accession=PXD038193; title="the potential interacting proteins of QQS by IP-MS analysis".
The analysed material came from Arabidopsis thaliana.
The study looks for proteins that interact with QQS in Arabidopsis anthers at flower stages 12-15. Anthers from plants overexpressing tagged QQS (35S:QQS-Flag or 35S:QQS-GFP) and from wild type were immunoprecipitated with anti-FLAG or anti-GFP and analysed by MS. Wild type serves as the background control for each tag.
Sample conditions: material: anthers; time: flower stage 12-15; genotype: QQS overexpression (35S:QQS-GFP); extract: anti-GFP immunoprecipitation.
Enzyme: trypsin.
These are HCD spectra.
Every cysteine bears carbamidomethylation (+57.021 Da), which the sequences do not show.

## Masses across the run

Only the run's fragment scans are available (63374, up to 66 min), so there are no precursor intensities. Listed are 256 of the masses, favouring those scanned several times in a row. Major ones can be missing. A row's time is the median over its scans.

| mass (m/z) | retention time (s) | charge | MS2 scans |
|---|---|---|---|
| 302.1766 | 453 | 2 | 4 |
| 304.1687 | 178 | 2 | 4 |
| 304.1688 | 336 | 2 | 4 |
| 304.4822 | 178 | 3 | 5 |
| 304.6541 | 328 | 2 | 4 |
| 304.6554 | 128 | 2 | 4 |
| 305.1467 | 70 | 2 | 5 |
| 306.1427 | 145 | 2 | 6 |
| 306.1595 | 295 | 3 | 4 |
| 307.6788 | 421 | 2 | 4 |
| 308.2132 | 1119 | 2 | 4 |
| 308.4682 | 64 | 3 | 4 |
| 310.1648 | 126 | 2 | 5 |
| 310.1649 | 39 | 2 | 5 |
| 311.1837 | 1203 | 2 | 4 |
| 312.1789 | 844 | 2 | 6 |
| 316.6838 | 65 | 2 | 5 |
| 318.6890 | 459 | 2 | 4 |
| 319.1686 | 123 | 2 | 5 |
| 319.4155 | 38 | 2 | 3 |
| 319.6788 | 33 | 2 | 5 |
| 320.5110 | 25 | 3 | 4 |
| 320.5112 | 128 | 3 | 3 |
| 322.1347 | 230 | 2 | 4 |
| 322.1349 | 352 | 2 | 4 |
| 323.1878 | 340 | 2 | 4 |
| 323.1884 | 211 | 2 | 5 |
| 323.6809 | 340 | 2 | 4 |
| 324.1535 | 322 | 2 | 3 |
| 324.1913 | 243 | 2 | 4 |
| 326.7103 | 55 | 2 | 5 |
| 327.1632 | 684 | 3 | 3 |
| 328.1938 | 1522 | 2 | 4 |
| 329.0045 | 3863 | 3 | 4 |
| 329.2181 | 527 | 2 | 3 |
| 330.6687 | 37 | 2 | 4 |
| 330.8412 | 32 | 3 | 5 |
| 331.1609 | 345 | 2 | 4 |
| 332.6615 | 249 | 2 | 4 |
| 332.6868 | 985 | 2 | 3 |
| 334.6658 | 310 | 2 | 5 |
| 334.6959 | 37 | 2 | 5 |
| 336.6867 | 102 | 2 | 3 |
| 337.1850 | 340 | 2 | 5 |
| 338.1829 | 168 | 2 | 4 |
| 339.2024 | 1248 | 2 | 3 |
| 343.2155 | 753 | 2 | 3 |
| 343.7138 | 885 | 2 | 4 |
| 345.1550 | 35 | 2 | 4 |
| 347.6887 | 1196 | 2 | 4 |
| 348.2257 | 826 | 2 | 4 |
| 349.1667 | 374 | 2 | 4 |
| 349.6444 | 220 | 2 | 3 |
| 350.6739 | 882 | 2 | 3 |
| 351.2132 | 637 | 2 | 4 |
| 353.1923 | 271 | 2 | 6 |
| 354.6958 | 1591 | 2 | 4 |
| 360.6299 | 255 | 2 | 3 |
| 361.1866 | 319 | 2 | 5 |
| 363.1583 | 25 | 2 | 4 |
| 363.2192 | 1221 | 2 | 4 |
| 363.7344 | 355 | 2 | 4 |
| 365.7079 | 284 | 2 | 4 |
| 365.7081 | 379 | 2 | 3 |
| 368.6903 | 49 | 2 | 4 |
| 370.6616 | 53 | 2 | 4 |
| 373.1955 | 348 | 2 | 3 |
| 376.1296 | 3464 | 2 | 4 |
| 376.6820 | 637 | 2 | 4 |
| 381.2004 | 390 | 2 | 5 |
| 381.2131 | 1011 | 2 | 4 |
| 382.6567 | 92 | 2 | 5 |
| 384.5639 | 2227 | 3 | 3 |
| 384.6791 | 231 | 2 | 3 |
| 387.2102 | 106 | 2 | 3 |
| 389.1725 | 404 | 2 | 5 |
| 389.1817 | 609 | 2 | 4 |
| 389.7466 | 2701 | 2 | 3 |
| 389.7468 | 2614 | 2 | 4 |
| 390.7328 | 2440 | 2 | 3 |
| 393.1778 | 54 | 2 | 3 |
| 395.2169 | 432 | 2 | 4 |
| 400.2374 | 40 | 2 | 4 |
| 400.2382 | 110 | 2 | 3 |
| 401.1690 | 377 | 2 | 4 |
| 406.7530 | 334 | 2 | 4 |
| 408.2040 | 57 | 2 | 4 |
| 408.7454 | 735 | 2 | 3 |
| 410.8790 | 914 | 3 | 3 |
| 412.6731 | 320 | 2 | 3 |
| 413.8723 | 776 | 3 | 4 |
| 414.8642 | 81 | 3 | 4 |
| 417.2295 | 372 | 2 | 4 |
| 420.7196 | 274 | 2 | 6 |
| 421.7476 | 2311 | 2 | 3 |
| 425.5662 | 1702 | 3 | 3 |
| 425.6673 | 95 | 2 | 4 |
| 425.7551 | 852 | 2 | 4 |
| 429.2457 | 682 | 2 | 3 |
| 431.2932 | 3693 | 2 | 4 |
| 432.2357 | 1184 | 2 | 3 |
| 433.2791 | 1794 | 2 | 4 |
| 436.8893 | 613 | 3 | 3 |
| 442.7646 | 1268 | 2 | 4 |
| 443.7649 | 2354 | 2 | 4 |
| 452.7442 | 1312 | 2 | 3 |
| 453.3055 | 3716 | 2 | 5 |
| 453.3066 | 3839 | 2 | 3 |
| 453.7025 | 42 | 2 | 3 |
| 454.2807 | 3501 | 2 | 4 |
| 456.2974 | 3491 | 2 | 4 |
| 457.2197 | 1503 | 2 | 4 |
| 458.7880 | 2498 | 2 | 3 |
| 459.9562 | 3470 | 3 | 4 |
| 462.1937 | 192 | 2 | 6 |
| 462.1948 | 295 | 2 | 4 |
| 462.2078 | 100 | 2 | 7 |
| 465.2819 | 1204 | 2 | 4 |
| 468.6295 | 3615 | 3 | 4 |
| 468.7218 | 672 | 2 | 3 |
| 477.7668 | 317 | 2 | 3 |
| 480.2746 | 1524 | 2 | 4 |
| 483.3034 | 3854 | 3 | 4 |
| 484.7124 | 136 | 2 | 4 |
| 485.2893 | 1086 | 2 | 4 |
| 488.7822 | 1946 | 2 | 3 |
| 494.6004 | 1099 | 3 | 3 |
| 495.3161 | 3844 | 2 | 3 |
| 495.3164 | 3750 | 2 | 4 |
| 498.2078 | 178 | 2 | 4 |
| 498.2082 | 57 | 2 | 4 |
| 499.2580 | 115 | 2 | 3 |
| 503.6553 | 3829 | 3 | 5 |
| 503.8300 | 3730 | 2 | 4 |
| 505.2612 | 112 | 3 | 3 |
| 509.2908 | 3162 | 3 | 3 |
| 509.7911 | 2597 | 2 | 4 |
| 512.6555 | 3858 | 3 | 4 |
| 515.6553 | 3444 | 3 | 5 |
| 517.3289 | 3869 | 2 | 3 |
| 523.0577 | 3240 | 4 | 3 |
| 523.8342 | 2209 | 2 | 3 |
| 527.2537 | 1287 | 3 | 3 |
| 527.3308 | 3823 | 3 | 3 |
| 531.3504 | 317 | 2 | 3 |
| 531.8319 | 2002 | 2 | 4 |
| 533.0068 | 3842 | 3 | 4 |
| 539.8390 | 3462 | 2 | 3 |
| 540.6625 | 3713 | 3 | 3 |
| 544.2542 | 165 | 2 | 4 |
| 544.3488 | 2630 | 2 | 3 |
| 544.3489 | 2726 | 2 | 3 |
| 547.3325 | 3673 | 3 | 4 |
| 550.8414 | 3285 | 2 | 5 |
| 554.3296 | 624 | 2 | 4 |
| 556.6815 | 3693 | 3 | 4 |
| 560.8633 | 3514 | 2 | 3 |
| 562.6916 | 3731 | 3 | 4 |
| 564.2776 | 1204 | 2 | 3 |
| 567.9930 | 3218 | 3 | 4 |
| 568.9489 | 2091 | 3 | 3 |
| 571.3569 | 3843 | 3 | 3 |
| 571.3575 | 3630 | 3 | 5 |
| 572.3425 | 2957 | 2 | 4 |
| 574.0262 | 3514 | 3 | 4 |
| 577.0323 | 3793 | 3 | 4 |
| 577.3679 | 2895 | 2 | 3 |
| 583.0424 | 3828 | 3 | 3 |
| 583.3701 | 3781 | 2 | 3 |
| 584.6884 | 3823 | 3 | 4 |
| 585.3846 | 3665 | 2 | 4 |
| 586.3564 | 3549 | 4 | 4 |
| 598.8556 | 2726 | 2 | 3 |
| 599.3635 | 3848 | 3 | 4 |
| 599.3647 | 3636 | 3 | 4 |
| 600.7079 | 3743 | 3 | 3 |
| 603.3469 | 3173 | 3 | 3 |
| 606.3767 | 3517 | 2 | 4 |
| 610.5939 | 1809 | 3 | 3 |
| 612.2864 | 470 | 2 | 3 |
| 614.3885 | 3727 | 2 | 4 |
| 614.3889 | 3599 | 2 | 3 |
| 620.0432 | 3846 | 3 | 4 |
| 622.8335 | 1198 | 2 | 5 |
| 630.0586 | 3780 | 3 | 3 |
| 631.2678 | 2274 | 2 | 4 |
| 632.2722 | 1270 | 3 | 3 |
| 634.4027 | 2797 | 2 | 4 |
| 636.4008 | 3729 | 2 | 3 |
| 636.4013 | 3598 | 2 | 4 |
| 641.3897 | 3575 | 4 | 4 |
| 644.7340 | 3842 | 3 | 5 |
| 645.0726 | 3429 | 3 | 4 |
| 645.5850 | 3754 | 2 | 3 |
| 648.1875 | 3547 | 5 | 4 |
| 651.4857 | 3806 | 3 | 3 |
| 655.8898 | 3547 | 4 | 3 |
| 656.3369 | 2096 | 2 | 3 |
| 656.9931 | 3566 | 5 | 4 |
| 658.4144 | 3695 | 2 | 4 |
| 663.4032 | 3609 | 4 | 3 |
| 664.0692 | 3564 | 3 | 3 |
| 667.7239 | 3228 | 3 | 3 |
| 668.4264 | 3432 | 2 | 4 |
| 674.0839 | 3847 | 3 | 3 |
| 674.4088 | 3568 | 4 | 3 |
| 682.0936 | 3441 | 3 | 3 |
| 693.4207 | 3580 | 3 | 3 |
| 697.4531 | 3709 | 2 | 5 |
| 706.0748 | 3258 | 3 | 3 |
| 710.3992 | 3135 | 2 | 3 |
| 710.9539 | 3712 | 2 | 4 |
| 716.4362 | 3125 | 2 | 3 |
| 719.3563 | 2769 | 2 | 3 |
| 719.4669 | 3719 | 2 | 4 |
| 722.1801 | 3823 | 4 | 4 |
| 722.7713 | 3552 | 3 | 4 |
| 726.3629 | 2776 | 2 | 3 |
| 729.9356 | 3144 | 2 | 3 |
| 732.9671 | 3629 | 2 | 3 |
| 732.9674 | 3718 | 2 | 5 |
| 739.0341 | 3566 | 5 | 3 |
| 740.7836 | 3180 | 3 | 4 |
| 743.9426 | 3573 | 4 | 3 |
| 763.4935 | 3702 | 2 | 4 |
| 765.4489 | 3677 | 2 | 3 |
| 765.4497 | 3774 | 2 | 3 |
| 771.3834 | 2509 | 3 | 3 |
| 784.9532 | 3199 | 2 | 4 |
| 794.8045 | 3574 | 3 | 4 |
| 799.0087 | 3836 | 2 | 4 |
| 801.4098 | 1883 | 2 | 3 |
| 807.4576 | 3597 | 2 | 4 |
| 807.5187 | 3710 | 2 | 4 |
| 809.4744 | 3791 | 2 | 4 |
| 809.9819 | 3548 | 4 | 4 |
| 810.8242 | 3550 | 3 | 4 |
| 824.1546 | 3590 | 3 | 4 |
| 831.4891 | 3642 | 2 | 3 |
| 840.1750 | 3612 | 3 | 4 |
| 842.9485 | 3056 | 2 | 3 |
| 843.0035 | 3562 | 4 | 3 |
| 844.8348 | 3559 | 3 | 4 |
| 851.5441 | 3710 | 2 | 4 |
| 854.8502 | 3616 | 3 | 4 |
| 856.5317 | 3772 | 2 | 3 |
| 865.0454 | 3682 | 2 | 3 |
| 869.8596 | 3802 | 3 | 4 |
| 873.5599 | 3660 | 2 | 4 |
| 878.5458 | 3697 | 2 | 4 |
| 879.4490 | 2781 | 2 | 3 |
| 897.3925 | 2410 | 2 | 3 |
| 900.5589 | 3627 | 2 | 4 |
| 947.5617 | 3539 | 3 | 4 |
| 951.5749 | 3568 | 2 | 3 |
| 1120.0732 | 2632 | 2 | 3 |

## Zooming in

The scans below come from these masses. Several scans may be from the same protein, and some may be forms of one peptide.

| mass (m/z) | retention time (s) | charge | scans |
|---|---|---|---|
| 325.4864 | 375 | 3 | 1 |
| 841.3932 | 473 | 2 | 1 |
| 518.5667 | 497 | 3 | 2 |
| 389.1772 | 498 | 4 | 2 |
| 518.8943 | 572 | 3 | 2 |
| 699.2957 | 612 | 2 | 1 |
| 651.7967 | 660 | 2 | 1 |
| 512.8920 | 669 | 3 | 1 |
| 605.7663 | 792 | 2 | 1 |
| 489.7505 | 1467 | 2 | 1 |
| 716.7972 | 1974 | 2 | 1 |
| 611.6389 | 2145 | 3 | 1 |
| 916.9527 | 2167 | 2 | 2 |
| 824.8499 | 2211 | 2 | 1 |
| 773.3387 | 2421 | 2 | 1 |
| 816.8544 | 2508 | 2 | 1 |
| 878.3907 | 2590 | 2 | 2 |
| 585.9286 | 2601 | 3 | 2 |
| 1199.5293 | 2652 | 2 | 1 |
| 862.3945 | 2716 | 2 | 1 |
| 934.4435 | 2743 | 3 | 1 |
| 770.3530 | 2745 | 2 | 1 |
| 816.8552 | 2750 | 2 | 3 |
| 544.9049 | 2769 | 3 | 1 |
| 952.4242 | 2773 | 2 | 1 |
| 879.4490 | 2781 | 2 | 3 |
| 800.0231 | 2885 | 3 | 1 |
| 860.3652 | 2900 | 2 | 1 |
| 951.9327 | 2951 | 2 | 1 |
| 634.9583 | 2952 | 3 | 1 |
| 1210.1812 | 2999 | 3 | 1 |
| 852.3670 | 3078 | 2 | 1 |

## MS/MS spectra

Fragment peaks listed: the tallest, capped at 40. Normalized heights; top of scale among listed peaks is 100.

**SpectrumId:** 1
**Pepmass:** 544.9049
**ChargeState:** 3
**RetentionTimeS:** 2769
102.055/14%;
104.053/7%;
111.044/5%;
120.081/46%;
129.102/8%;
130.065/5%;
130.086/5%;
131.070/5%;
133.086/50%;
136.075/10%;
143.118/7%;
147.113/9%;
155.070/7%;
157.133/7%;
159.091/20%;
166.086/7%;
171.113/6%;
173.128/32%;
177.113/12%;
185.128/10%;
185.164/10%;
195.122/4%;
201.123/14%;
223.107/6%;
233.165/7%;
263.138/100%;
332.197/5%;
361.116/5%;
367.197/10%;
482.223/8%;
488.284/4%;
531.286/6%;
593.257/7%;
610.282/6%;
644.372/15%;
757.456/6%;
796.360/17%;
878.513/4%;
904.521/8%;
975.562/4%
Assignment: SLMDNFEWQDGYK
ID confidence: 0.99
Labelled peaks: 120.081 Imm-F, 173.128 a2, 159.091 Imm-W, 796.360 y6, 201.123 b2, 102.055 Imm-E, 367.197 y3, 136.075 Imm-Y, 147.113 y1, 482.223 y4, 129.102 y1-18, 593.257 y5-17, 104.053 Imm-M, 610.282 y5, 361.116 internal MDN, 130.086 y1-17

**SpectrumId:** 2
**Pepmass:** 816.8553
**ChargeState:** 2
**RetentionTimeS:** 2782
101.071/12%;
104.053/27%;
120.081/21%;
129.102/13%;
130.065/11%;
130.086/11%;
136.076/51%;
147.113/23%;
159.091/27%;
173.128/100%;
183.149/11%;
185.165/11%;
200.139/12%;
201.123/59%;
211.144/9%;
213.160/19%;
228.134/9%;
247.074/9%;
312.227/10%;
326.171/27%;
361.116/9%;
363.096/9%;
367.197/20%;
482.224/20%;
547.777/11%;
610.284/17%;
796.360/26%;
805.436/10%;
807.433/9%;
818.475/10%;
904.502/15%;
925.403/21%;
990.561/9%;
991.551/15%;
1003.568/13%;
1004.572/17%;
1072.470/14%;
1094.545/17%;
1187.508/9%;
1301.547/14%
Same neutral mass as scan 1, in a different charge state and at about the same time. Recurring here: scan 1's b2, y1, y3, y4, y5 and y6.
Assignment: SLMDNFEWQDGYK
ID confidence: 0.99
Labelled peaks: 173.128 a2, 201.123 b2, 136.076 Imm-Y, 159.091 Imm-W, 104.053 Imm-M, 796.360 y6, 147.113 y1, 925.403 y7, 120.081 Imm-F, 367.197 y3, 482.224 y4, 610.284 y5, 1072.470 y8, 1301.547 y10, 129.102 y1-18, 101.071 Imm-Q, 130.086 y1-17, 247.074 internal MD, 361.116 internal MDN

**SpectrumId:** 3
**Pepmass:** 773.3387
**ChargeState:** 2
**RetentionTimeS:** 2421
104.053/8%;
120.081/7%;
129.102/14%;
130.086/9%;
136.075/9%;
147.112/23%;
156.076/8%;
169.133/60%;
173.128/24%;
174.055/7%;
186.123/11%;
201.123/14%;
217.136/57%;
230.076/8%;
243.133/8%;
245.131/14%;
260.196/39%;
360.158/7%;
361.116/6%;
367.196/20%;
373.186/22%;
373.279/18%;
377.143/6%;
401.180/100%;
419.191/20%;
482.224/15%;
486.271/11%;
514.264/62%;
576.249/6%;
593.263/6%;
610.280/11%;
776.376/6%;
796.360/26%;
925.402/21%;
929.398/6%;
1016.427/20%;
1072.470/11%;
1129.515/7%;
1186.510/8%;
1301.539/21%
Against scan 1, the neutral mass is about 87.03 Da lighter. The peaks in common include that scan's y1, y3, y4, y5 and y6.
Assignment: LMDNFEWQDGYK
ID confidence: 0.99
Labelled peaks: 217.136 a2, 796.360 y6, 147.112 y1, 1301.539 y10, 925.402 y7, 367.196 y3, 482.224 y4, 245.131 b2, 129.102 y1-18, 610.280 y5, 1072.470 y8, 130.086 y1-17, 136.075 Imm-Y, 104.053 Imm-M, 1186.510 y9, 360.158 b3, 120.081 Imm-F, 377.143 internal DNF, 361.116 internal MDN

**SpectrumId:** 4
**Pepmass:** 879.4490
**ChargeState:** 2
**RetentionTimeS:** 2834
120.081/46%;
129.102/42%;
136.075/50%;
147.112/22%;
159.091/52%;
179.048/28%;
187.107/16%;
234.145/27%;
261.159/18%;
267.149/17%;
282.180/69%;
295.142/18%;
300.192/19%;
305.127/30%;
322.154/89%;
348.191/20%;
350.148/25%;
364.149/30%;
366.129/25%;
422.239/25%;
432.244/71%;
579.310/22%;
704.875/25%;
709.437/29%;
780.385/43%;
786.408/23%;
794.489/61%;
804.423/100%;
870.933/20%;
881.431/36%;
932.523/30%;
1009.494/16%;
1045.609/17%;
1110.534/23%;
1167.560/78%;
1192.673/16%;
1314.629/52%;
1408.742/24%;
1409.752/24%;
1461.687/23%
Assignment: WYSEFLKPQFPTSK
ID confidence: 0.99
Labelled peaks: 804.423 y7, 322.154 a2, 432.244 y4, 159.091 Imm-W, 136.075 Imm-Y, 120.081 Imm-F, 129.102 y1-18, 932.523 y8, 364.149 internal SEF, 234.145 y2, 704.875 y12(2+), 350.148 b2, 1409.752 y12 13C, 1408.742 y12, 786.408 y13(2+), 147.112 y1, 579.310 y5, 870.933 prec-17(2+), 261.159 internal FL, 1045.609 y9, 1192.673 y10

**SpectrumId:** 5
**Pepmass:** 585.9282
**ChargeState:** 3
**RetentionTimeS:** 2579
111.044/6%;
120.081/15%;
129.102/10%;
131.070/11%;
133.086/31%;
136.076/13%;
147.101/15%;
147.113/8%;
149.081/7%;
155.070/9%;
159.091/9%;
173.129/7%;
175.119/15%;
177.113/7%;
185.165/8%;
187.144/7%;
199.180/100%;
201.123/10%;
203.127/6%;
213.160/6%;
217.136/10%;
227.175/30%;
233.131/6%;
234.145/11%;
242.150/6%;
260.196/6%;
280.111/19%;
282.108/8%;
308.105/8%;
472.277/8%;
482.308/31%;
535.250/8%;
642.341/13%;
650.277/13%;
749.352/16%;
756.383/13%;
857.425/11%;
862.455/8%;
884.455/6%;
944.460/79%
Assignment: SPSW(diox)TTDSLVDWDSK
ID confidence: 0.35
Labelled peaks: 749.352 y6, 650.277 y5, 234.145 y2, 129.102 y1-18, 159.091 Imm-W, 147.113 y1, 535.250 y4

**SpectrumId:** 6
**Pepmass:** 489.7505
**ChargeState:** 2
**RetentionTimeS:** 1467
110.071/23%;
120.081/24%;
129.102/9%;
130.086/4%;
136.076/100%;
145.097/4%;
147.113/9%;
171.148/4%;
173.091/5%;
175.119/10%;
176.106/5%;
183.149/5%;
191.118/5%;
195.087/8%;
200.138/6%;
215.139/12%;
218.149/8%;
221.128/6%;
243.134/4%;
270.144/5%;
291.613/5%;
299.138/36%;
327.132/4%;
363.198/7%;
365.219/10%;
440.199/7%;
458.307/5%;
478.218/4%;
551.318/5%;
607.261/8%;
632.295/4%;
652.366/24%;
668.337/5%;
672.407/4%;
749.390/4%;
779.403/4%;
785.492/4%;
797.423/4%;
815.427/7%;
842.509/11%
Assignment: YYTSVFAK
ID confidence: 0.99
Labelled peaks: 136.076 Imm-Y, 299.138 a2, 120.081 Imm-F, 652.366 y6, 365.219 y3, 129.102 y1-18, 147.113 y1, 218.149 y2, 815.427 y7, 200.138 y2-18, 551.318 y5, 327.132 b2, 130.086 y1-17, 797.423 y7-18

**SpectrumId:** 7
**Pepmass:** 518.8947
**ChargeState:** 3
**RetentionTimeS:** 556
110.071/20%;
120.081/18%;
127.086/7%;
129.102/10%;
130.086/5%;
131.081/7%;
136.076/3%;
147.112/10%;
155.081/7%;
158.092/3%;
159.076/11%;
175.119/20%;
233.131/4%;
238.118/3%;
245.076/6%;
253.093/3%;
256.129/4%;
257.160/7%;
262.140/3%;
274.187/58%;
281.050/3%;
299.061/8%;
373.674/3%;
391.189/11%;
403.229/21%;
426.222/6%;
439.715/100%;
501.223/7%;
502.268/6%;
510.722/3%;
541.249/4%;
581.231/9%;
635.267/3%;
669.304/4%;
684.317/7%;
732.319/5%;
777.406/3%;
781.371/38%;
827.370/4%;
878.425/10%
Assignment: HN(deam)DVNFGTQDHNR
ID confidence: 0.90
Labelled peaks: 175.119 y1, 110.071 Imm-H, 120.081 Imm-F, 581.231 b5, 426.222 y3, 541.249 y4, 669.304 y5, 827.370 y7, 253.093 b2, 158.092 y1-17

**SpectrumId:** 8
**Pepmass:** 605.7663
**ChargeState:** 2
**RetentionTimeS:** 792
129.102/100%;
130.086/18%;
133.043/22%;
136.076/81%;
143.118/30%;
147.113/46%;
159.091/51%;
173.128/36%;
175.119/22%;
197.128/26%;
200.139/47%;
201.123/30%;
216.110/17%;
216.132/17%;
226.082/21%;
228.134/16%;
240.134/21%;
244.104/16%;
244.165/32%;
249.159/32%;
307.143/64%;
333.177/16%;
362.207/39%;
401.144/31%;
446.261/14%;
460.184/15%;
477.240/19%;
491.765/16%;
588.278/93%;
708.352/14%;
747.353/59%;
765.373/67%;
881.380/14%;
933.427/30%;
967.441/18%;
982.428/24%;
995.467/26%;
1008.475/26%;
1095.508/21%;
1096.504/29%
Assignment: ENGYGEDLGEK
ID confidence: 0.99
Labelled peaks: 129.102 y1-18, 136.076 Imm-Y, 747.353 y7, 147.113 y1, 226.082 b2-18, 967.441 y9, 130.086 y1-17, 333.177 y3, 446.261 y4

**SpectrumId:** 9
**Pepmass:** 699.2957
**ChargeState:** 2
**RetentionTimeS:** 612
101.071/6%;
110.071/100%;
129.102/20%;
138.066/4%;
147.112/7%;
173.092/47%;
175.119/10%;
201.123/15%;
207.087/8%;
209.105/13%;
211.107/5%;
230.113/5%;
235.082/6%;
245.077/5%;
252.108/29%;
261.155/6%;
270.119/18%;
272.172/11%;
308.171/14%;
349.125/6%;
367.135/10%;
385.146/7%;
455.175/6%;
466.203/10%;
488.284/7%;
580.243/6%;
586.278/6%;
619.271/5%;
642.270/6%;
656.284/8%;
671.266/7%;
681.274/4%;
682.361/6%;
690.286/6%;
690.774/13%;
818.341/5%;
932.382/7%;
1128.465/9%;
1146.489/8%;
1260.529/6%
Assignment: HNDVNFGTQDHN
ID confidence: 0.99
Labelled peaks: 110.071 Imm-H, 252.108 b2, 270.119 y2, 690.774 prec-17(2+), 367.135 b3, 466.203 b4, 1128.465 b10, 1146.489 y10, 671.266 y6, 932.382 y8, 385.146 y3, 1260.529 y11, 101.071 Imm-Q, 690.286 prec-18(2+), 235.082 b2-17, 580.243 b5, 349.125 b3-18, 818.341 y7, 230.113 internal TQ

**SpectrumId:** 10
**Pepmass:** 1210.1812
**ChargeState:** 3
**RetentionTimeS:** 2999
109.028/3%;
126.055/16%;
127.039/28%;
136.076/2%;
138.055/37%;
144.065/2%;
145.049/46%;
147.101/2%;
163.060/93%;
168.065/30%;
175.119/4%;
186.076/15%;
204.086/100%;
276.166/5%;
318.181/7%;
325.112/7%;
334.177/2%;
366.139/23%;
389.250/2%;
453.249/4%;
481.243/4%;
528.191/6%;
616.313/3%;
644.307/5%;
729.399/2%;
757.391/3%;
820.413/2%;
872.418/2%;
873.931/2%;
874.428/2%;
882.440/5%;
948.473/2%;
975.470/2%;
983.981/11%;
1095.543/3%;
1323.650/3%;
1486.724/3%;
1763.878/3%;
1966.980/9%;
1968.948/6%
Assignment: FGLYYIDFQNN(HexNAc2Hex9)LTR
ID confidence: 0.90
Labelled peaks: 204.086 oxonium HexNAc, 138.055 oxonium HexNAc fragment, 168.065 oxonium HexNAc-2H2O, 366.139 oxonium HexHexNAc, 186.076 oxonium HexNAc-H2O, 983.981 Y1(2+), 318.181 b3, 528.191 oxonium Hex2HexNAc, 276.166 y2, 882.440 Y0(2+), 644.307 b5, 453.249 a4, 481.243 b4, 175.119 y1, 616.313 a5, 757.391 b6, 1763.878 Y0, 136.076 Imm-Y, 144.065 oxonium HexNAc fragment, 729.399 a6, 872.418 b7, 389.250 y3, 334.177 internal GLY

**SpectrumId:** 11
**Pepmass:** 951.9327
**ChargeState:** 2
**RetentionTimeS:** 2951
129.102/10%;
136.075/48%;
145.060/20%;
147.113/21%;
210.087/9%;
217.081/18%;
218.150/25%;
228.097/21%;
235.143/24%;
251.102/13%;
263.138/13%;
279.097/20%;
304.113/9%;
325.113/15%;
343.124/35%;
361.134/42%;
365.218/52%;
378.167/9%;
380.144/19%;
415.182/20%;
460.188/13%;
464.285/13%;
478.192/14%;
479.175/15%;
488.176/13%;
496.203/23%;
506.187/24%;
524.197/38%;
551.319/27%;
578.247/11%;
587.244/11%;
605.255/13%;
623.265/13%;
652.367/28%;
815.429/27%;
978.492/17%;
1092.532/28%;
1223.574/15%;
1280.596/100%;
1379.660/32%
Relative to scan 6, the neutral mass is about 924.36 Da heavier. Recurring here: scan 6's y1, y2, y3, y5, y6 and y7.
Assignment: GSTDYVGMNYYTSVFAK
ID confidence: 0.99
Labelled peaks: 1280.596 y11, 365.218 y3, 136.075 Imm-Y, 361.134 b4, 524.197 b5, 343.124 b4-18, 1379.660 y12, 652.367 y6, 1092.532 y9, 815.429 y7, 551.319 y5, 218.150 y2, 235.143 internal YV-28, 506.187 b5-18, 496.203 a5, 228.097 b3-18, 147.113 y1, 145.060 b2, 279.097 internal DY, 380.144 internal TDY, 217.081 internal TD, 978.492 y8, 1223.574 y10, 464.285 y4, 251.102 internal DY-28, 605.255 b6-18, 263.138 internal YV, 623.265 b6, 129.102 y1-18, 304.113 internal STD, 378.167 internal DYV

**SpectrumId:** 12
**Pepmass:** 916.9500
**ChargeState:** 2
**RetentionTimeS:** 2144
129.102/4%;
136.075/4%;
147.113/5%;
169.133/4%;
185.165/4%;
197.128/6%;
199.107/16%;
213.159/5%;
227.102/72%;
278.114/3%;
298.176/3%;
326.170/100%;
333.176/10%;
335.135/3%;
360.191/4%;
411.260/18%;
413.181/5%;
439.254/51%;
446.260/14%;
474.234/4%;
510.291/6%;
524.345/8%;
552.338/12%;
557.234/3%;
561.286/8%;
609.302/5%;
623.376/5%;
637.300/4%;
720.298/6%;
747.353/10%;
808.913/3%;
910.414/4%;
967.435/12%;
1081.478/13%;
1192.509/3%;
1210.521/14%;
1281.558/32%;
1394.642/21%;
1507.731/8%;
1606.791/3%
Against scan 8, the neutral mass is about 622.37 Da heavier. The peaks in common include scan 8's y1, y3, y4, y7 and y9.
Assignment: PEVIIAENGYGEDLGEK
ID confidence: 0.99
Labelled peaks: 326.170 b3, 227.102 b2, 439.254 b4, 1281.558 y12, 1394.642 y13, 411.260 a4, 199.107 a2, 446.260 y4, 1210.521 y11, 1081.478 y10, 552.338 b5, 967.435 y9, 747.353 y7, 333.176 y3, 561.286 y5, 524.345 a5, 1507.731 y14, 213.159 internal VI, 147.113 y1, 623.376 b6, 910.414 y8, 136.075 Imm-Y, 129.102 y1-18, 185.165 internal VI-28, 1606.791 y15, 298.176 a3, 1192.509 y11-18, 278.114 internal GYG, 335.135 internal NGY

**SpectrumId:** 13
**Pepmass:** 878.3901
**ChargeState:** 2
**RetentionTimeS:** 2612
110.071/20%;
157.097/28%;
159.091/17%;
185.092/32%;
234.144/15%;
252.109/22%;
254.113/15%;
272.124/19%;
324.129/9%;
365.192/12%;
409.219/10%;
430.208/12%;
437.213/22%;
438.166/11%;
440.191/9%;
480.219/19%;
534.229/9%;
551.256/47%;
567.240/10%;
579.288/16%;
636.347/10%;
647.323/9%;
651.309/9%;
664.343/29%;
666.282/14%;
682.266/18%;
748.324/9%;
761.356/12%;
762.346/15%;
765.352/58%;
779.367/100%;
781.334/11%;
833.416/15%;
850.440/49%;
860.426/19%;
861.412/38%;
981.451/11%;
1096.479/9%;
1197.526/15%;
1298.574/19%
Assignment: SPSWTTDSLVDW(diox)DSK
ID confidence: 0.90
Labelled peaks: 185.092 b2, 157.097 a2, 272.124 b3, 1298.574 y11, 682.266 y5, 159.091 Imm-W, 234.144 y2, 1197.526 y10, 254.113 b3-18, 981.451 y8, 781.334 y6, 567.240 y4, 440.191 b4-18, 1096.479 y9

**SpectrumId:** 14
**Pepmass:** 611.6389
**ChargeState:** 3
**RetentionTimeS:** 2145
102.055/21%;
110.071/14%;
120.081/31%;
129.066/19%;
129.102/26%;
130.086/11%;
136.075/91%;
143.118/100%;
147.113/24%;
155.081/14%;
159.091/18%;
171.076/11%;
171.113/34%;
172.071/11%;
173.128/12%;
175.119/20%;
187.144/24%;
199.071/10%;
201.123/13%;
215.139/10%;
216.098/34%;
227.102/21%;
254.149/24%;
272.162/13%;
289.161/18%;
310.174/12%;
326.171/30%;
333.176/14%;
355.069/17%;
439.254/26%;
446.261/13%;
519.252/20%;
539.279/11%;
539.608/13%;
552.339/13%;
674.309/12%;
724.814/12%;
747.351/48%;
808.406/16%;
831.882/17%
The same neutral mass as scan 12, in a different charge state and at about the same time. Recurring here: that scan's b2, b3, b4, b5, y1, y3, y4 and y7.
Assignment: PEVIIAENGYGEDLGEK
ID confidence: 0.99
Labelled peaks: 136.075 Imm-Y, 747.351 y7, 326.171 b3, 129.102 y1-18, 439.254 b4, 147.113 y1, 227.102 b2, 102.055 Imm-E, 333.176 y3, 446.261 y4, 552.339 b5, 130.086 y1-17

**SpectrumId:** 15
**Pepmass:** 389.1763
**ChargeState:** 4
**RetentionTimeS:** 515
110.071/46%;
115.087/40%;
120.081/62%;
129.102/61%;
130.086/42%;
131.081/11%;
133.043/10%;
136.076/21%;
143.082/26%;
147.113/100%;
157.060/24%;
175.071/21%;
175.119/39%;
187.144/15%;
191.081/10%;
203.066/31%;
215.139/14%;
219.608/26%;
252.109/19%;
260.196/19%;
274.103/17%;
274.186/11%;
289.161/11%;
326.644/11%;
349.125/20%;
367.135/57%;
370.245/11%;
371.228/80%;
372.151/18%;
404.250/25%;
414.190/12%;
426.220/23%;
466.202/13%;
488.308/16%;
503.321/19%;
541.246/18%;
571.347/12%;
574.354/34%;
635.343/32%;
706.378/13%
Compared with scan 7, the neutral mass is about 0.99 Da lighter. Recurring here: scan 7's y1, y3 and y4. Moved by the same mass: that scan's b2 to 252.109.
Assignment: HNDVNFGTQDHNR
ID confidence: 0.99
Labelled peaks: 120.081 Imm-F, 367.135 b3, 110.071 Imm-H, 175.119 y1, 426.220 y3, 349.125 b3-18, 252.109 b2, 541.246 y4, 466.202 b4, 414.190 y7(2+), 326.644 y5-17(2+), 289.161 y2

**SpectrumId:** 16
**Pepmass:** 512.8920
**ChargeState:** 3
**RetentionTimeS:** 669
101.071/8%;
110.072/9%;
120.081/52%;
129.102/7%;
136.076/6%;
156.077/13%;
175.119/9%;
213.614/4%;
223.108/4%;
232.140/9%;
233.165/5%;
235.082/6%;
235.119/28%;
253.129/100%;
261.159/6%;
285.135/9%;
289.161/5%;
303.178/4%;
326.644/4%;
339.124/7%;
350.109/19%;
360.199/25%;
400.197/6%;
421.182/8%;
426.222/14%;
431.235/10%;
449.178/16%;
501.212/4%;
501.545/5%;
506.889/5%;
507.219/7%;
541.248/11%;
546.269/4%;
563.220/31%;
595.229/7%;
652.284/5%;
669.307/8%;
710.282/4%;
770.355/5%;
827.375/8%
Compared with scan 15, this peptide measures about 17.02 Da lighter. The peaks in common include scan 15's y1, y2, y3 and y4. Shifted by that mass: scan 15's b2 to 235.082, b3 to 350.109, b4 to 449.178.
Assignment: HN(-nh3)DVNFGTQDHNR
ID confidence: 0.70
Labelled peaks: 120.081 Imm-F, 563.220 b5, 350.109 b3, 449.178 b4, 426.222 y3, 541.248 y4, 110.072 Imm-H, 175.119 y1, 669.307 y5, 101.071 Imm-Q, 421.182 a4, 827.375 y7, 507.219 prec-17(3+), 235.082 b2, 506.889 prec-18(3+), 770.355 y6, 652.284 y5-17, 289.161 y2, 213.614 y3(2+), 710.282 b6, 326.644 y5-17(2+)

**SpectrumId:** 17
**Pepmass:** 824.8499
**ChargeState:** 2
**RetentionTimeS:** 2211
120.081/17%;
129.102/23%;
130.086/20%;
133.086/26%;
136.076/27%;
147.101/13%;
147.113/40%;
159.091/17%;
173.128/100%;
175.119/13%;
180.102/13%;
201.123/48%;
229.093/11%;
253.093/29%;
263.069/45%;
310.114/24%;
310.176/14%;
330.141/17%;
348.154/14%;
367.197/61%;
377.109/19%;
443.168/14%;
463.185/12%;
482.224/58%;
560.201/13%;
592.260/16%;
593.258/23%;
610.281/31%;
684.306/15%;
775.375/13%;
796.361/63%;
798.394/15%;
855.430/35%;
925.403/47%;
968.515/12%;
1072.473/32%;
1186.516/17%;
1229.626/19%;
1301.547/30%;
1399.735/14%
Relative to scan 2, this peptide measures about 15.99 Da heavier. The peaks in common include scan 2's y1, y3, y4, y5, y6, y7, y8 and y10.
Assignment: SLM(ox)DNFEWQDGYK
ID confidence: 0.99
Labelled peaks: 173.128 a2, 796.361 y6, 367.197 y3, 482.224 y4, 201.123 b2, 925.403 y7, 263.069 internal M(ox)D, 147.113 y1, 1072.473 y8, 610.281 y5, 1301.547 y10, 136.076 Imm-Y, 129.102 y1-18, 593.258 y5-17, 130.086 y1-17, 120.081 Imm-F, 159.091 Imm-W, 1186.516 y9, 310.176 y2, 560.201 b5-17, 463.185 b4

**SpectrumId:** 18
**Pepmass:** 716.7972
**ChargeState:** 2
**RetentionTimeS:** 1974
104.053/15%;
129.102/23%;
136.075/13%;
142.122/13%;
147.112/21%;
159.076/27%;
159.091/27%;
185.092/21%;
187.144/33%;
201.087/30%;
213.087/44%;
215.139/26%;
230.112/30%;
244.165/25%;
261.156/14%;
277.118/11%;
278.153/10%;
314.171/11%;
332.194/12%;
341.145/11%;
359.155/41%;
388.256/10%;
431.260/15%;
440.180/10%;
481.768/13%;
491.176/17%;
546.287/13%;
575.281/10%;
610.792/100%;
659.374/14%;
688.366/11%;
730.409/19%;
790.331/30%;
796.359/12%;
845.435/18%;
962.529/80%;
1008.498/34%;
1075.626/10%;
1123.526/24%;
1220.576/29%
Assignment: MDNFEWQDGYK
ID confidence: 0.60
Labelled peaks: 159.091 Imm-W, 129.102 y1-18, 147.112 y1, 104.053 Imm-M, 136.075 Imm-Y, 796.359 y6

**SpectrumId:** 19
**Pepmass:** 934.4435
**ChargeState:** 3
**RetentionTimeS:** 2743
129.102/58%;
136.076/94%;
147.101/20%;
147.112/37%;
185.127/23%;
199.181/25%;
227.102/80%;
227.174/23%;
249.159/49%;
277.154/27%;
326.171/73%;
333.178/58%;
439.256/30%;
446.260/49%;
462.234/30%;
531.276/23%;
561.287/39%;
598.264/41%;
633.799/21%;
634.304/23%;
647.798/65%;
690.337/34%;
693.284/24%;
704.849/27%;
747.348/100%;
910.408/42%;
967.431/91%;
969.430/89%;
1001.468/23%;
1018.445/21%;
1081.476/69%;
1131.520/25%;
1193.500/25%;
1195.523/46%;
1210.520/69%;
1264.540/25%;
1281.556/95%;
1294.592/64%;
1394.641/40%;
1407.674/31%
Compared with scan 14, this peptide measures about 968.41 Da heavier. Shared peaks include scan 14's y1, y3, y4 and y7. Shifted by that mass: that scan's b2 to 1195.523 (b10 here), b3 to 1294.592 (b11 here), b4 to 1407.674 (b12 here).
Assignment: YIKDNYGDPEVIIAENGYGEDLGEK
ID confidence: 0.99
Labelled peaks: 747.348 y7, 1281.556 y12, 136.076 Imm-Y, 967.431 y9, 969.430 b8, 227.102 internal PE, 326.171 internal PEV, 1081.476 y10, 1210.520 y11, 647.798 b11(2+), 1294.592 b11, 333.178 y3, 129.102 y1-18, 446.260 y4, 249.159 a2, 1195.523 b10, 910.408 y8, 598.264 b10(2+), 1394.641 y13, 561.287 y5, 147.112 y1, 1407.674 b12, 439.256 internal PEVI, 277.154 b2, 199.181 internal II-28, 1193.500 y11-17, 1264.540 y12-17, 227.174 internal II, 185.127 internal IA

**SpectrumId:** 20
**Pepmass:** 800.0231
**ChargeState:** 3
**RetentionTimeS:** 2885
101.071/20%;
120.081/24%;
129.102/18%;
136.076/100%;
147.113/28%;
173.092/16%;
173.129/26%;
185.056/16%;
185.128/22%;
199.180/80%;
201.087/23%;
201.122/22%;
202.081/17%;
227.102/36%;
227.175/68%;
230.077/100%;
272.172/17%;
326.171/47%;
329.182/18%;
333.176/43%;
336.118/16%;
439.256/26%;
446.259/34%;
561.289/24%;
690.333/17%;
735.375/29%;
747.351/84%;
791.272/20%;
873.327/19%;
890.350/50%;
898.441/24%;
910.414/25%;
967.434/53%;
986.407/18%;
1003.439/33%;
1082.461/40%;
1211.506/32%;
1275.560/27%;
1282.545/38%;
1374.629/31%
Against scan 19, this peptide measures about 403.26 Da lighter. The peaks in common include that scan's y1, y3, y4, y5, y7, y8 and y9.
Assignment: DNYGDPEVIIAEN(deam)GYGEDLGEK
ID confidence: 0.99
Labelled peaks: 136.076 Imm-Y, 230.077 b2, 747.351 y7, 199.180 internal II-28, 227.175 internal II, 967.434 y9, 890.350 b8, 326.171 internal PEV, 333.176 y3, 1082.461 y10, 1282.545 y12, 227.102 internal PE, 446.259 y4, 1003.439 b9, 1211.506 y11, 147.113 y1, 439.256 internal PEVI, 910.414 y8, 561.289 y5, 201.087 internal AE, 185.128 internal IA, 873.327 b8-17, 986.407 b9-17, 129.102 y1-18, 202.081 a2, 690.333 y6, 336.118 internal YGD, 173.092 internal AE-28

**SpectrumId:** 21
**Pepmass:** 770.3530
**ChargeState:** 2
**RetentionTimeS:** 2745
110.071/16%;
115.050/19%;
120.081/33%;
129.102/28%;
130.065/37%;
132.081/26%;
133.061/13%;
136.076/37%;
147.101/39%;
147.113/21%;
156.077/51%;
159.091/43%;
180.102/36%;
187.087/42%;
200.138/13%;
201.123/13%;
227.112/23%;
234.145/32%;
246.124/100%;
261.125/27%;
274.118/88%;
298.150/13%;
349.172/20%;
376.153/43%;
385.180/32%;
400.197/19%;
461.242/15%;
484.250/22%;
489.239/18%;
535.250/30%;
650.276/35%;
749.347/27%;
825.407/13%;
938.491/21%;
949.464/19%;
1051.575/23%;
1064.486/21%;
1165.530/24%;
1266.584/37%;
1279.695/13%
Assignment: SWTTDSLVDWDSK
ID confidence: 0.99
Labelled peaks: 246.124 a2, 274.118 b2, 159.091 Imm-W, 1266.584 y11, 650.276 y5, 234.145 y2, 535.250 y4, 129.102 y1-18, 749.347 y6, 1165.530 y10, 1064.486 y9, 147.113 y1, 349.172 y3, 949.464 y8, 201.123 internal SL

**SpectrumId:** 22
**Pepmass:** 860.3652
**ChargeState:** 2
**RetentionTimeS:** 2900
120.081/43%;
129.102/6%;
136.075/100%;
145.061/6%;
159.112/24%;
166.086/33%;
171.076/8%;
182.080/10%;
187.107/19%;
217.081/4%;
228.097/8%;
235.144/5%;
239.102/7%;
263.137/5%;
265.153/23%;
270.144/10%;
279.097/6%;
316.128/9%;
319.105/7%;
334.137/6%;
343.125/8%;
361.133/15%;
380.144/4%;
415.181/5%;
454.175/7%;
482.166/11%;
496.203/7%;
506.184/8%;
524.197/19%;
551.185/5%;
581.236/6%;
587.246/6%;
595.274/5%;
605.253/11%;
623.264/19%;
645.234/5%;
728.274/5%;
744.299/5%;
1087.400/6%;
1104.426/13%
Against scan 11, this peptide measures about 183.13 Da lighter. The peaks in common include scan 11's b2, b4, b5 and b6.
Assignment: GSTDYVGM(ox)NYYTSVF
ID confidence: 0.99
Labelled peaks: 136.075 Imm-Y, 120.081 Imm-F, 166.086 y1, 159.112 internal SV-28, 265.153 y2, 187.107 internal SV, 623.264 b6, 524.197 b5, 361.133 b4, 1104.426 b10, 482.166 internal GM(ox)NY, 605.253 b6-18, 343.125 b4-18, 228.097 b3-18, 506.184 b5-18, 319.105 internal GM(ox)N, 496.203 a5, 1087.400 b10-17, 145.061 b2, 279.097 internal DY, 235.144 internal YV-28, 263.137 internal YV, 595.274 a6, 380.144 internal TDY, 217.081 internal TD

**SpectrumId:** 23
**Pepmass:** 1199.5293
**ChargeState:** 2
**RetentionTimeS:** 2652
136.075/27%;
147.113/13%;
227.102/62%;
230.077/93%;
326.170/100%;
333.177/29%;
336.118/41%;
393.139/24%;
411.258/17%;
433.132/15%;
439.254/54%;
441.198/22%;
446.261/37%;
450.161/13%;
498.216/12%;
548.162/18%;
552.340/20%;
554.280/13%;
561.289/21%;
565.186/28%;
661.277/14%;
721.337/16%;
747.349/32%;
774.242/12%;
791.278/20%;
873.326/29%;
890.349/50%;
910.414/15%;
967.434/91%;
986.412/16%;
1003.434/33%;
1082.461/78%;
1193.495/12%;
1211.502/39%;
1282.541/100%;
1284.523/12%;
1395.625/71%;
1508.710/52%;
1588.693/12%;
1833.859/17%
Same neutral mass as scan 20, in a different charge state, but 4 min earlier. Shared peaks include scan 20's y4, y5, y7, y8, y9, y10, y11 and y12.
Assignment: DNYGDPEVIIAEN(deam)GYGEDLGEK
ID confidence: 0.99
Labelled peaks: 326.170 internal PEV, 1282.541 y12, 230.077 b2, 967.434 y9, 1082.461 y10, 1395.625 y13, 227.102 internal PE, 439.254 internal PEVI, 1508.710 y14, 890.349 b8, 336.118 internal YGD, 1211.502 y11, 446.261 y4, 1003.434 b9, 747.349 y7, 873.326 b8-17, 333.177 y3, 565.186 b5, 136.075 Imm-Y, 393.139 b3, 441.198 internal DPEV, 561.289 y5, 791.278 b7, 552.340 internal PEVII, 548.162 b5-17, 1833.859 y17, 986.412 b9-17, 910.414 y8, 433.132 b4-17, 450.161 b4, 147.113 y1, 1193.495 y11-18

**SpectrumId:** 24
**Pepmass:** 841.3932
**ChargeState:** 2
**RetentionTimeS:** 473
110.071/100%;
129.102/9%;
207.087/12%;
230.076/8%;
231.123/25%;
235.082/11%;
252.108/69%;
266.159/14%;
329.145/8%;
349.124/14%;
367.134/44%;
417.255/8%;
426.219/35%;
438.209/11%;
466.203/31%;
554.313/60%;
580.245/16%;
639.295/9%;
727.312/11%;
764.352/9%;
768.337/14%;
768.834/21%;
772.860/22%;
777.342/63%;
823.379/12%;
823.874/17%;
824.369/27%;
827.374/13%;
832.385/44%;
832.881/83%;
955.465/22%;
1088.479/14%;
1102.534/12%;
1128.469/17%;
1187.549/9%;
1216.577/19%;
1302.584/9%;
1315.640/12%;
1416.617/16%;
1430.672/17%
Compared with scan 15, this peptide measures about 128.10 Da heavier. The peaks in common include that scan's b2, b3 and b4. Moved by the same mass: scan 15's y2 to 417.255 (y3 here), y3 to 554.313 (y4 here).
Assignment: HNDVNFGTQDHNRK
ID confidence: 0.99
Labelled peaks: 110.071 Imm-H, 832.881 prec-17(2+), 252.108 b2, 554.313 y4, 367.134 b3, 832.385 prec-18(2+), 466.203 b4, 772.860 y13(2+), 955.465 y8, 768.834 b13(2+) 13C, 1216.577 y10, 1430.672 y12, 1128.469 b10, 580.245 b5, 768.337 b13(2+), 349.124 b3-18, 1315.640 y11, 1102.534 y9, 727.312 b6, 235.082 b2-17, 438.209 a4, 129.102 y1-18, 764.352 y13-17(2+), 329.145 internal NDV, 417.255 y3, 230.076 internal ND

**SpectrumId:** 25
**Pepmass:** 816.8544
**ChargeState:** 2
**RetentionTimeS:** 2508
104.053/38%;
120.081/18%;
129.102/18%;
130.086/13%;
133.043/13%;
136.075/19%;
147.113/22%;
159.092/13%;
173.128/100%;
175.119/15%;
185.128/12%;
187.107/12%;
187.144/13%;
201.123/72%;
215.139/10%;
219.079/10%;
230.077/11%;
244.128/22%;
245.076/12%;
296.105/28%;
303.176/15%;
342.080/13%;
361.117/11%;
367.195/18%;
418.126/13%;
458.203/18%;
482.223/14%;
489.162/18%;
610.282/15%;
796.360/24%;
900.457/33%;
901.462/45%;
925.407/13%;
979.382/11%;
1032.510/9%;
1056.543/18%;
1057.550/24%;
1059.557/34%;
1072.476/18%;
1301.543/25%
Same neutral mass as scan 1, in a different charge state, but 4 min earlier. The peaks in common include that scan's b2, y1, y3, y4, y5 and y6.
Assignment: SLMDNFEWQDGYK
ID confidence: 0.99
Labelled peaks: 173.128 a2, 201.123 b2, 104.053 Imm-M, 1301.543 y10, 796.360 y6, 147.113 y1, 136.075 Imm-Y, 1072.476 y8, 129.102 y1-18, 120.081 Imm-F, 367.195 y3, 610.282 y5, 482.223 y4, 925.407 y7, 130.086 y1-17, 159.092 Imm-W, 361.117 internal MDN, 230.077 internal DN

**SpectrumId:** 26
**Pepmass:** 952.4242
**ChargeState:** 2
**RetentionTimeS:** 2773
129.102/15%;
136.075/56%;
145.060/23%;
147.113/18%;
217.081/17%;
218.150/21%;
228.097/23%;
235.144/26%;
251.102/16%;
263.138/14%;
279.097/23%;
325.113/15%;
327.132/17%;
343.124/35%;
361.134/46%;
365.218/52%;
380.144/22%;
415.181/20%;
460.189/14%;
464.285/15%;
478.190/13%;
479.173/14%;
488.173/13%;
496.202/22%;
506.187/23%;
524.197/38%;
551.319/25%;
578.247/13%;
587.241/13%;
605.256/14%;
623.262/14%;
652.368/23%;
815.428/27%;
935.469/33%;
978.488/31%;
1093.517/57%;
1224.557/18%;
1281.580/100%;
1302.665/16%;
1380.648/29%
Relative to scan 11, this peptide measures about 0.98 Da heavier. The peaks in common include scan 11's y1, y2, y3, y4, y5, y6, y7 and y8. Moved by the same mass: scan 11's y9 to 1093.517, y10 to 1224.557, y11 to 1281.580, y12 to 1380.648.
Assignment: GSTDYVGMN(deam)YYTSVFAK
ID confidence: 0.99
Labelled peaks: 1281.580 y11, 1093.517 y9, 136.075 Imm-Y, 365.218 y3, 361.134 b4, 524.197 b5, 343.124 b4-18, 978.488 y8, 1380.648 y12, 815.428 y7, 235.144 internal YV-28, 551.319 y5, 145.060 b2, 506.187 b5-18, 279.097 internal DY, 652.368 y6, 228.097 b3-18, 496.202 a5, 380.144 internal TDY, 218.150 y2, 147.113 y1, 1224.557 y10, 217.081 internal TD, 327.132 internal YY, 251.102 internal DY-28, 464.285 y4, 129.102 y1-18, 623.262 b6, 263.138 internal YV, 605.256 b6-18

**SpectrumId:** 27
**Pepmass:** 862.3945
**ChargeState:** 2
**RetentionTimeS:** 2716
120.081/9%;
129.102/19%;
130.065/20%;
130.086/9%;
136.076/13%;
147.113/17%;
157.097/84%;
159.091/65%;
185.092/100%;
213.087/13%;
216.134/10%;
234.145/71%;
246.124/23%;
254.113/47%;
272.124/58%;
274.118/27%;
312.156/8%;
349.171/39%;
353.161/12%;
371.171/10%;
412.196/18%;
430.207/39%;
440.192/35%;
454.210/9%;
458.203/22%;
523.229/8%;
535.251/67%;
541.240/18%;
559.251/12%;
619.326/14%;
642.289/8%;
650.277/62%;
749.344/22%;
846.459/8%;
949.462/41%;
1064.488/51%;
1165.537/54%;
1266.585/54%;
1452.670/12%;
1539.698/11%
Against scan 13, the neutral mass is about 31.99 Da lighter. Shared peaks include scan 13's b2, b3 and y2. Moved by the same mass: scan 13's y4 to 535.251, y5 to 650.277, y6 to 749.344, y8 to 949.462, y9 to 1064.488.
Assignment: SPSWTTDSLVDWDSK
ID confidence: 0.99
Labelled peaks: 185.092 b2, 157.097 a2, 234.145 y2, 535.251 y4, 159.091 Imm-W, 650.277 y5, 272.124 b3, 1266.585 y11, 1165.537 y10, 1064.488 y9, 254.113 b3-18, 949.462 y8, 349.171 y3, 430.207 a4, 440.192 b4-18, 274.118 internal SW, 246.124 internal SW-28, 458.203 b4, 749.344 y6, 129.102 y1-18, 541.240 b5-18, 147.113 y1, 559.251 b5, 353.161 internal PSW-18, 1452.670 y12, 1539.698 y13, 371.171 internal PSW, 216.134 y2-18, 130.086 y1-17, 642.289 b6-18

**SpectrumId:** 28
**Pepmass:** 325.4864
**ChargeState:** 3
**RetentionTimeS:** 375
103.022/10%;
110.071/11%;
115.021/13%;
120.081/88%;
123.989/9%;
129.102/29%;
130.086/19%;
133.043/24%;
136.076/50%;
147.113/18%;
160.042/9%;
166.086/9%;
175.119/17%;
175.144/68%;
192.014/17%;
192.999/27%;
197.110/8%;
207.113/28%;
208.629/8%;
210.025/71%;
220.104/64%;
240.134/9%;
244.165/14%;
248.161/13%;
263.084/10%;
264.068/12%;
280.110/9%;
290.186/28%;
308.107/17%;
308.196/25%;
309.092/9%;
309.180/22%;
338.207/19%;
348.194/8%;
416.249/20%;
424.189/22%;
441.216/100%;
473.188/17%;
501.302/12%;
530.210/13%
Assignment: not identified

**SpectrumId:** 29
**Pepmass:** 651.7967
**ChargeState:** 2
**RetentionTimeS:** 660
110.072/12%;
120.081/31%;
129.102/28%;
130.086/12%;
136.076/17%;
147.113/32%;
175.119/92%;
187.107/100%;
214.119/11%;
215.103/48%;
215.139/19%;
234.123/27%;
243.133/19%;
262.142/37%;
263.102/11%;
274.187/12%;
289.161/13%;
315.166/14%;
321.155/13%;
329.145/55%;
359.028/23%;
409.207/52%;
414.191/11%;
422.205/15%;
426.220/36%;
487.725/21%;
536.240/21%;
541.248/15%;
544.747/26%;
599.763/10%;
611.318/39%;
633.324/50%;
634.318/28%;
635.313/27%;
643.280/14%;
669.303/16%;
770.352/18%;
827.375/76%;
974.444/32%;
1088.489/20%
Compared with scan 15, this peptide measures about 251.10 Da lighter. Shared peaks include scan 15's y1, y2, y3, y4 and y7(2+). Shifted by that mass: that scan's b4 to 215.103 (b2 here).
Assignment: DVNFGTQDHNR
ID confidence: 0.99
Labelled peaks: 187.107 a2, 175.119 y1, 827.375 y7, 329.145 b3, 215.103 b2, 426.220 y3, 974.444 y8, 120.081 Imm-F, 544.747 y9(2+), 487.725 y8(2+), 1088.489 y9, 770.352 y6, 669.303 y5, 541.248 y4, 643.280 prec-17(2+), 289.161 y2, 110.072 Imm-H, 214.119 internal VN, 414.191 y7(2+)

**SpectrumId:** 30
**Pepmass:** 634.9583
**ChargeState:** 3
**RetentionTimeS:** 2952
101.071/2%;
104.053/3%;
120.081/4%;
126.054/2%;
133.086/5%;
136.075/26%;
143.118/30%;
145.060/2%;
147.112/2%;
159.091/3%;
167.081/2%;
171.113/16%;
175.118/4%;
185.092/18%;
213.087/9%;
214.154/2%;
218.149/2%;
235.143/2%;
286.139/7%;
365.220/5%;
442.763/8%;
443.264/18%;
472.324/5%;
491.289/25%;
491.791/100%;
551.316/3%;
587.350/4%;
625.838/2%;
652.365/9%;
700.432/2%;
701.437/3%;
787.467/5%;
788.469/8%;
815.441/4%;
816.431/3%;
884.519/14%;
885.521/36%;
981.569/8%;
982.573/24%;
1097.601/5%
Same neutral mass as scan 11, in a different charge state and at about the same time. The peaks in common include scan 11's b2, y1, y2, y3, y5, y6 and y7.
Assignment: GSTDYVGMNYYTSVFAK
ID confidence: 0.90
Labelled peaks: 136.075 Imm-Y, 652.365 y6, 365.220 y3, 815.441 y7, 120.081 Imm-F, 551.316 y5, 104.053 Imm-M, 218.149 y2, 147.112 y1, 145.060 b2
Apparently also in the isolation window: GIDPPSLDLLAR (2+), giving 171.113 b2, 175.118 y1, 286.139 b3, 472.324 y4, 587.350 y5, 700.432 y6, 787.467 y7, 884.519 y8, 981.569 y9

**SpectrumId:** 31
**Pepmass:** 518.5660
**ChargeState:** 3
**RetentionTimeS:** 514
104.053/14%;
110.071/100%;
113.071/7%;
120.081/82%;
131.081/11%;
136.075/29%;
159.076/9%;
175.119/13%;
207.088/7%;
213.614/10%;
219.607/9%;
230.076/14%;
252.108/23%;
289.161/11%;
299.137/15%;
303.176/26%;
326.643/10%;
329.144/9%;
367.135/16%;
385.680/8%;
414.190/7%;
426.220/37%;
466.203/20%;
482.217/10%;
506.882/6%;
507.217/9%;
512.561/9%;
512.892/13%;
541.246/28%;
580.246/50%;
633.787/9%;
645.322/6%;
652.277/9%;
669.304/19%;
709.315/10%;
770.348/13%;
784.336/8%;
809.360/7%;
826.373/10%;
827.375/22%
The same neutral mass as scan 15, in a different charge state and at about the same time. Recurring here: scan 15's b2, b3, b4, y1, y2, y3, y4 and y7(2+).
Assignment: HNDVNFGTQDHNR
ID confidence: 0.99
Labelled peaks: 110.071 Imm-H, 120.081 Imm-F, 580.246 b5, 426.220 y3, 541.246 y4, 252.108 b2, 827.375 y7, 466.203 b4, 669.304 y5, 367.135 b3, 230.076 internal ND, 512.892 prec-17(3+), 770.348 y6, 175.119 y1, 289.161 y2, 131.081 internal GT-28, 326.643 y5-17(2+), 213.614 y3(2+), 329.144 internal NDV, 652.277 y5-17, 512.561 prec-18(3+), 159.076 internal GT, 385.680 y6(2+), 784.336 b7, 414.190 y7(2+), 809.360 y7-18

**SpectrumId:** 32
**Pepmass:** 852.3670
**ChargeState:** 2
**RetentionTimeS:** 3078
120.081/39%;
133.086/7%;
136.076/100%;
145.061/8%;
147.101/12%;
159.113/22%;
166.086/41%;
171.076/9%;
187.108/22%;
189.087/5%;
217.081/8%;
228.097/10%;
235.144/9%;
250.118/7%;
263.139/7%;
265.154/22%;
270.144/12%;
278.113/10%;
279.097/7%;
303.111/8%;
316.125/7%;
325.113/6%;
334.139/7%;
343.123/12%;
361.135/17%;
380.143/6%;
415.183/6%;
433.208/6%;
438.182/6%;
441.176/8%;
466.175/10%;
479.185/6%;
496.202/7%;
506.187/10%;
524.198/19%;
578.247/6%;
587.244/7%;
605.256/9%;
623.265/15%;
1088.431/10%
Relative to scan 22, this peptide measures about 16.00 Da lighter. The peaks in common include that scan's b2, b4, b5, b6, y1 and y2. Shifted by that mass: that scan's b10 to 1088.431.
Assignment: GSTDYVGMNYYTSVF
ID confidence: 0.99
Labelled peaks: 136.076 Imm-Y, 166.086 y1, 120.081 Imm-F, 187.108 internal SV, 159.113 internal SV-28, 265.154 y2, 524.198 b5, 361.135 b4, 623.265 b6, 343.123 b4-18, 228.097 b3-18, 506.187 b5-18, 278.113 internal NY, 466.175 internal GMNY, 1088.431 b10, 605.256 b6-18, 235.144 internal YV-28, 171.076 internal ST-18, 303.111 internal GMN, 145.061 b2, 217.081 internal TD, 441.176 internal NYY, 250.118 internal NY-28, 496.202 a5, 263.139 internal YV, 279.097 internal DY, 380.143 internal TDY, 189.087 internal ST

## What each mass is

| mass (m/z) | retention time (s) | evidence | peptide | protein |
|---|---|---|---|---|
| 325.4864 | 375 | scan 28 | not assigned | - |
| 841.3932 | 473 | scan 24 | HNDVNFGTQDHNRK | BGLU18 |
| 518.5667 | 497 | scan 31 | HNDVNFGTQDHNR | BGLU18 |
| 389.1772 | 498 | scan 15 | HNDVNFGTQDHNR | BGLU18 |
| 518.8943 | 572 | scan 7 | HN(deam)DVNFGTQDHNR | BGLU18 |
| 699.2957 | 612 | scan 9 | HNDVNFGTQDHN | BGLU18 |
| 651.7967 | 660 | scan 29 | DVNFGTQDHNR | BGLU18 |
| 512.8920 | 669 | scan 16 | HN(-nh3)DVNFGTQDHNR (uncertain) | BGLU18, if the peptide is right |
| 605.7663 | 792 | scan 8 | ENGYGEDLGEK | BGLU18 |
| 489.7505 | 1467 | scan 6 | YYTSVFAK | BGLU18 |
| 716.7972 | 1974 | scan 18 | MDNFEWQDGYK (uncertain) | BGLU18 (or a close relative), if the peptide is right |
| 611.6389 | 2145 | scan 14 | PEVIIAENGYGEDLGEK | BGLU18 |
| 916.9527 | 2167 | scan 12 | PEVIIAENGYGEDLGEK | BGLU18 |
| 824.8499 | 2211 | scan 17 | SLM(ox)DNFEWQDGYK | BGLU18 (or a close relative) |
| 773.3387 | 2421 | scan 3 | LMDNFEWQDGYK | BGLU18 (or a close relative) |
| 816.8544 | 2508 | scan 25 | SLMDNFEWQDGYK | BGLU18 (or a close relative) |
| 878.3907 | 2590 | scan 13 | SPSWTTDSLVDW(diox)DSK | BGLU18 |
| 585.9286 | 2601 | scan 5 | SPSW(diox)TTDSLVDWDSK (only a guess) | BGLU18, if the peptide is right |
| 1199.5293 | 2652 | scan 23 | DNYGDPEVIIAEN(deam)GYGEDLGEK | BGLU18 |
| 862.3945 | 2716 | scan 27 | SPSWTTDSLVDWDSK | BGLU18 |
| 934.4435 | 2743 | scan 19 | YIKDNYGDPEVIIAENGYGEDLGEK | BGLU18 |
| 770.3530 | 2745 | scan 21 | SWTTDSLVDWDSK | BGLU18 |
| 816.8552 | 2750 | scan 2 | SLMDNFEWQDGYK | BGLU18 (or a close relative) |
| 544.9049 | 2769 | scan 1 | SLMDNFEWQDGYK | BGLU18 (or a close relative) |
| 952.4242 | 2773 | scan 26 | GSTDYVGMN(deam)YYTSVFAK | BGLU18 |
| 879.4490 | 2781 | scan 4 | WYSEFLKPQFPTSK | BGLU18 |
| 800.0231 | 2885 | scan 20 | DNYGDPEVIIAEN(deam)GYGEDLGEK | BGLU18 |
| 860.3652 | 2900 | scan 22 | GSTDYVGM(ox)NYYTSVF | BGLU18 |
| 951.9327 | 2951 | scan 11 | GSTDYVGMNYYTSVFAK | BGLU18 |
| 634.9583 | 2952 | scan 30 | GSTDYVGMNYYTSVFAK | BGLU18 |
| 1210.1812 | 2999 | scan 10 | FGLYYIDFQNN(HexNAc2Hex9)LTR | BGLU18 |
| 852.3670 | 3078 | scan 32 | GSTDYVGMNYYTSVF | BGLU18 |

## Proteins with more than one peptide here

- Scans 1, 2, 3, 4, 6, 7, 8, 9, 10, 11, 12, 13, 14, 15, 17, 19, 20, 21, 22, 23, 24, 25, 26, 27, 29, 30, 31 and 32: 17 peptides of Beta-D-glucopyranosyl abscisate beta-glucosidase (BGLU18, Q9SE50). These scans cover residues 341-357, 365-379, 408-446, 474-486, 489-502 and 510-523 of its 528 residues. 2 of the peptides could also come from a close relative. Scans 5, 16 and 18 may belong here too.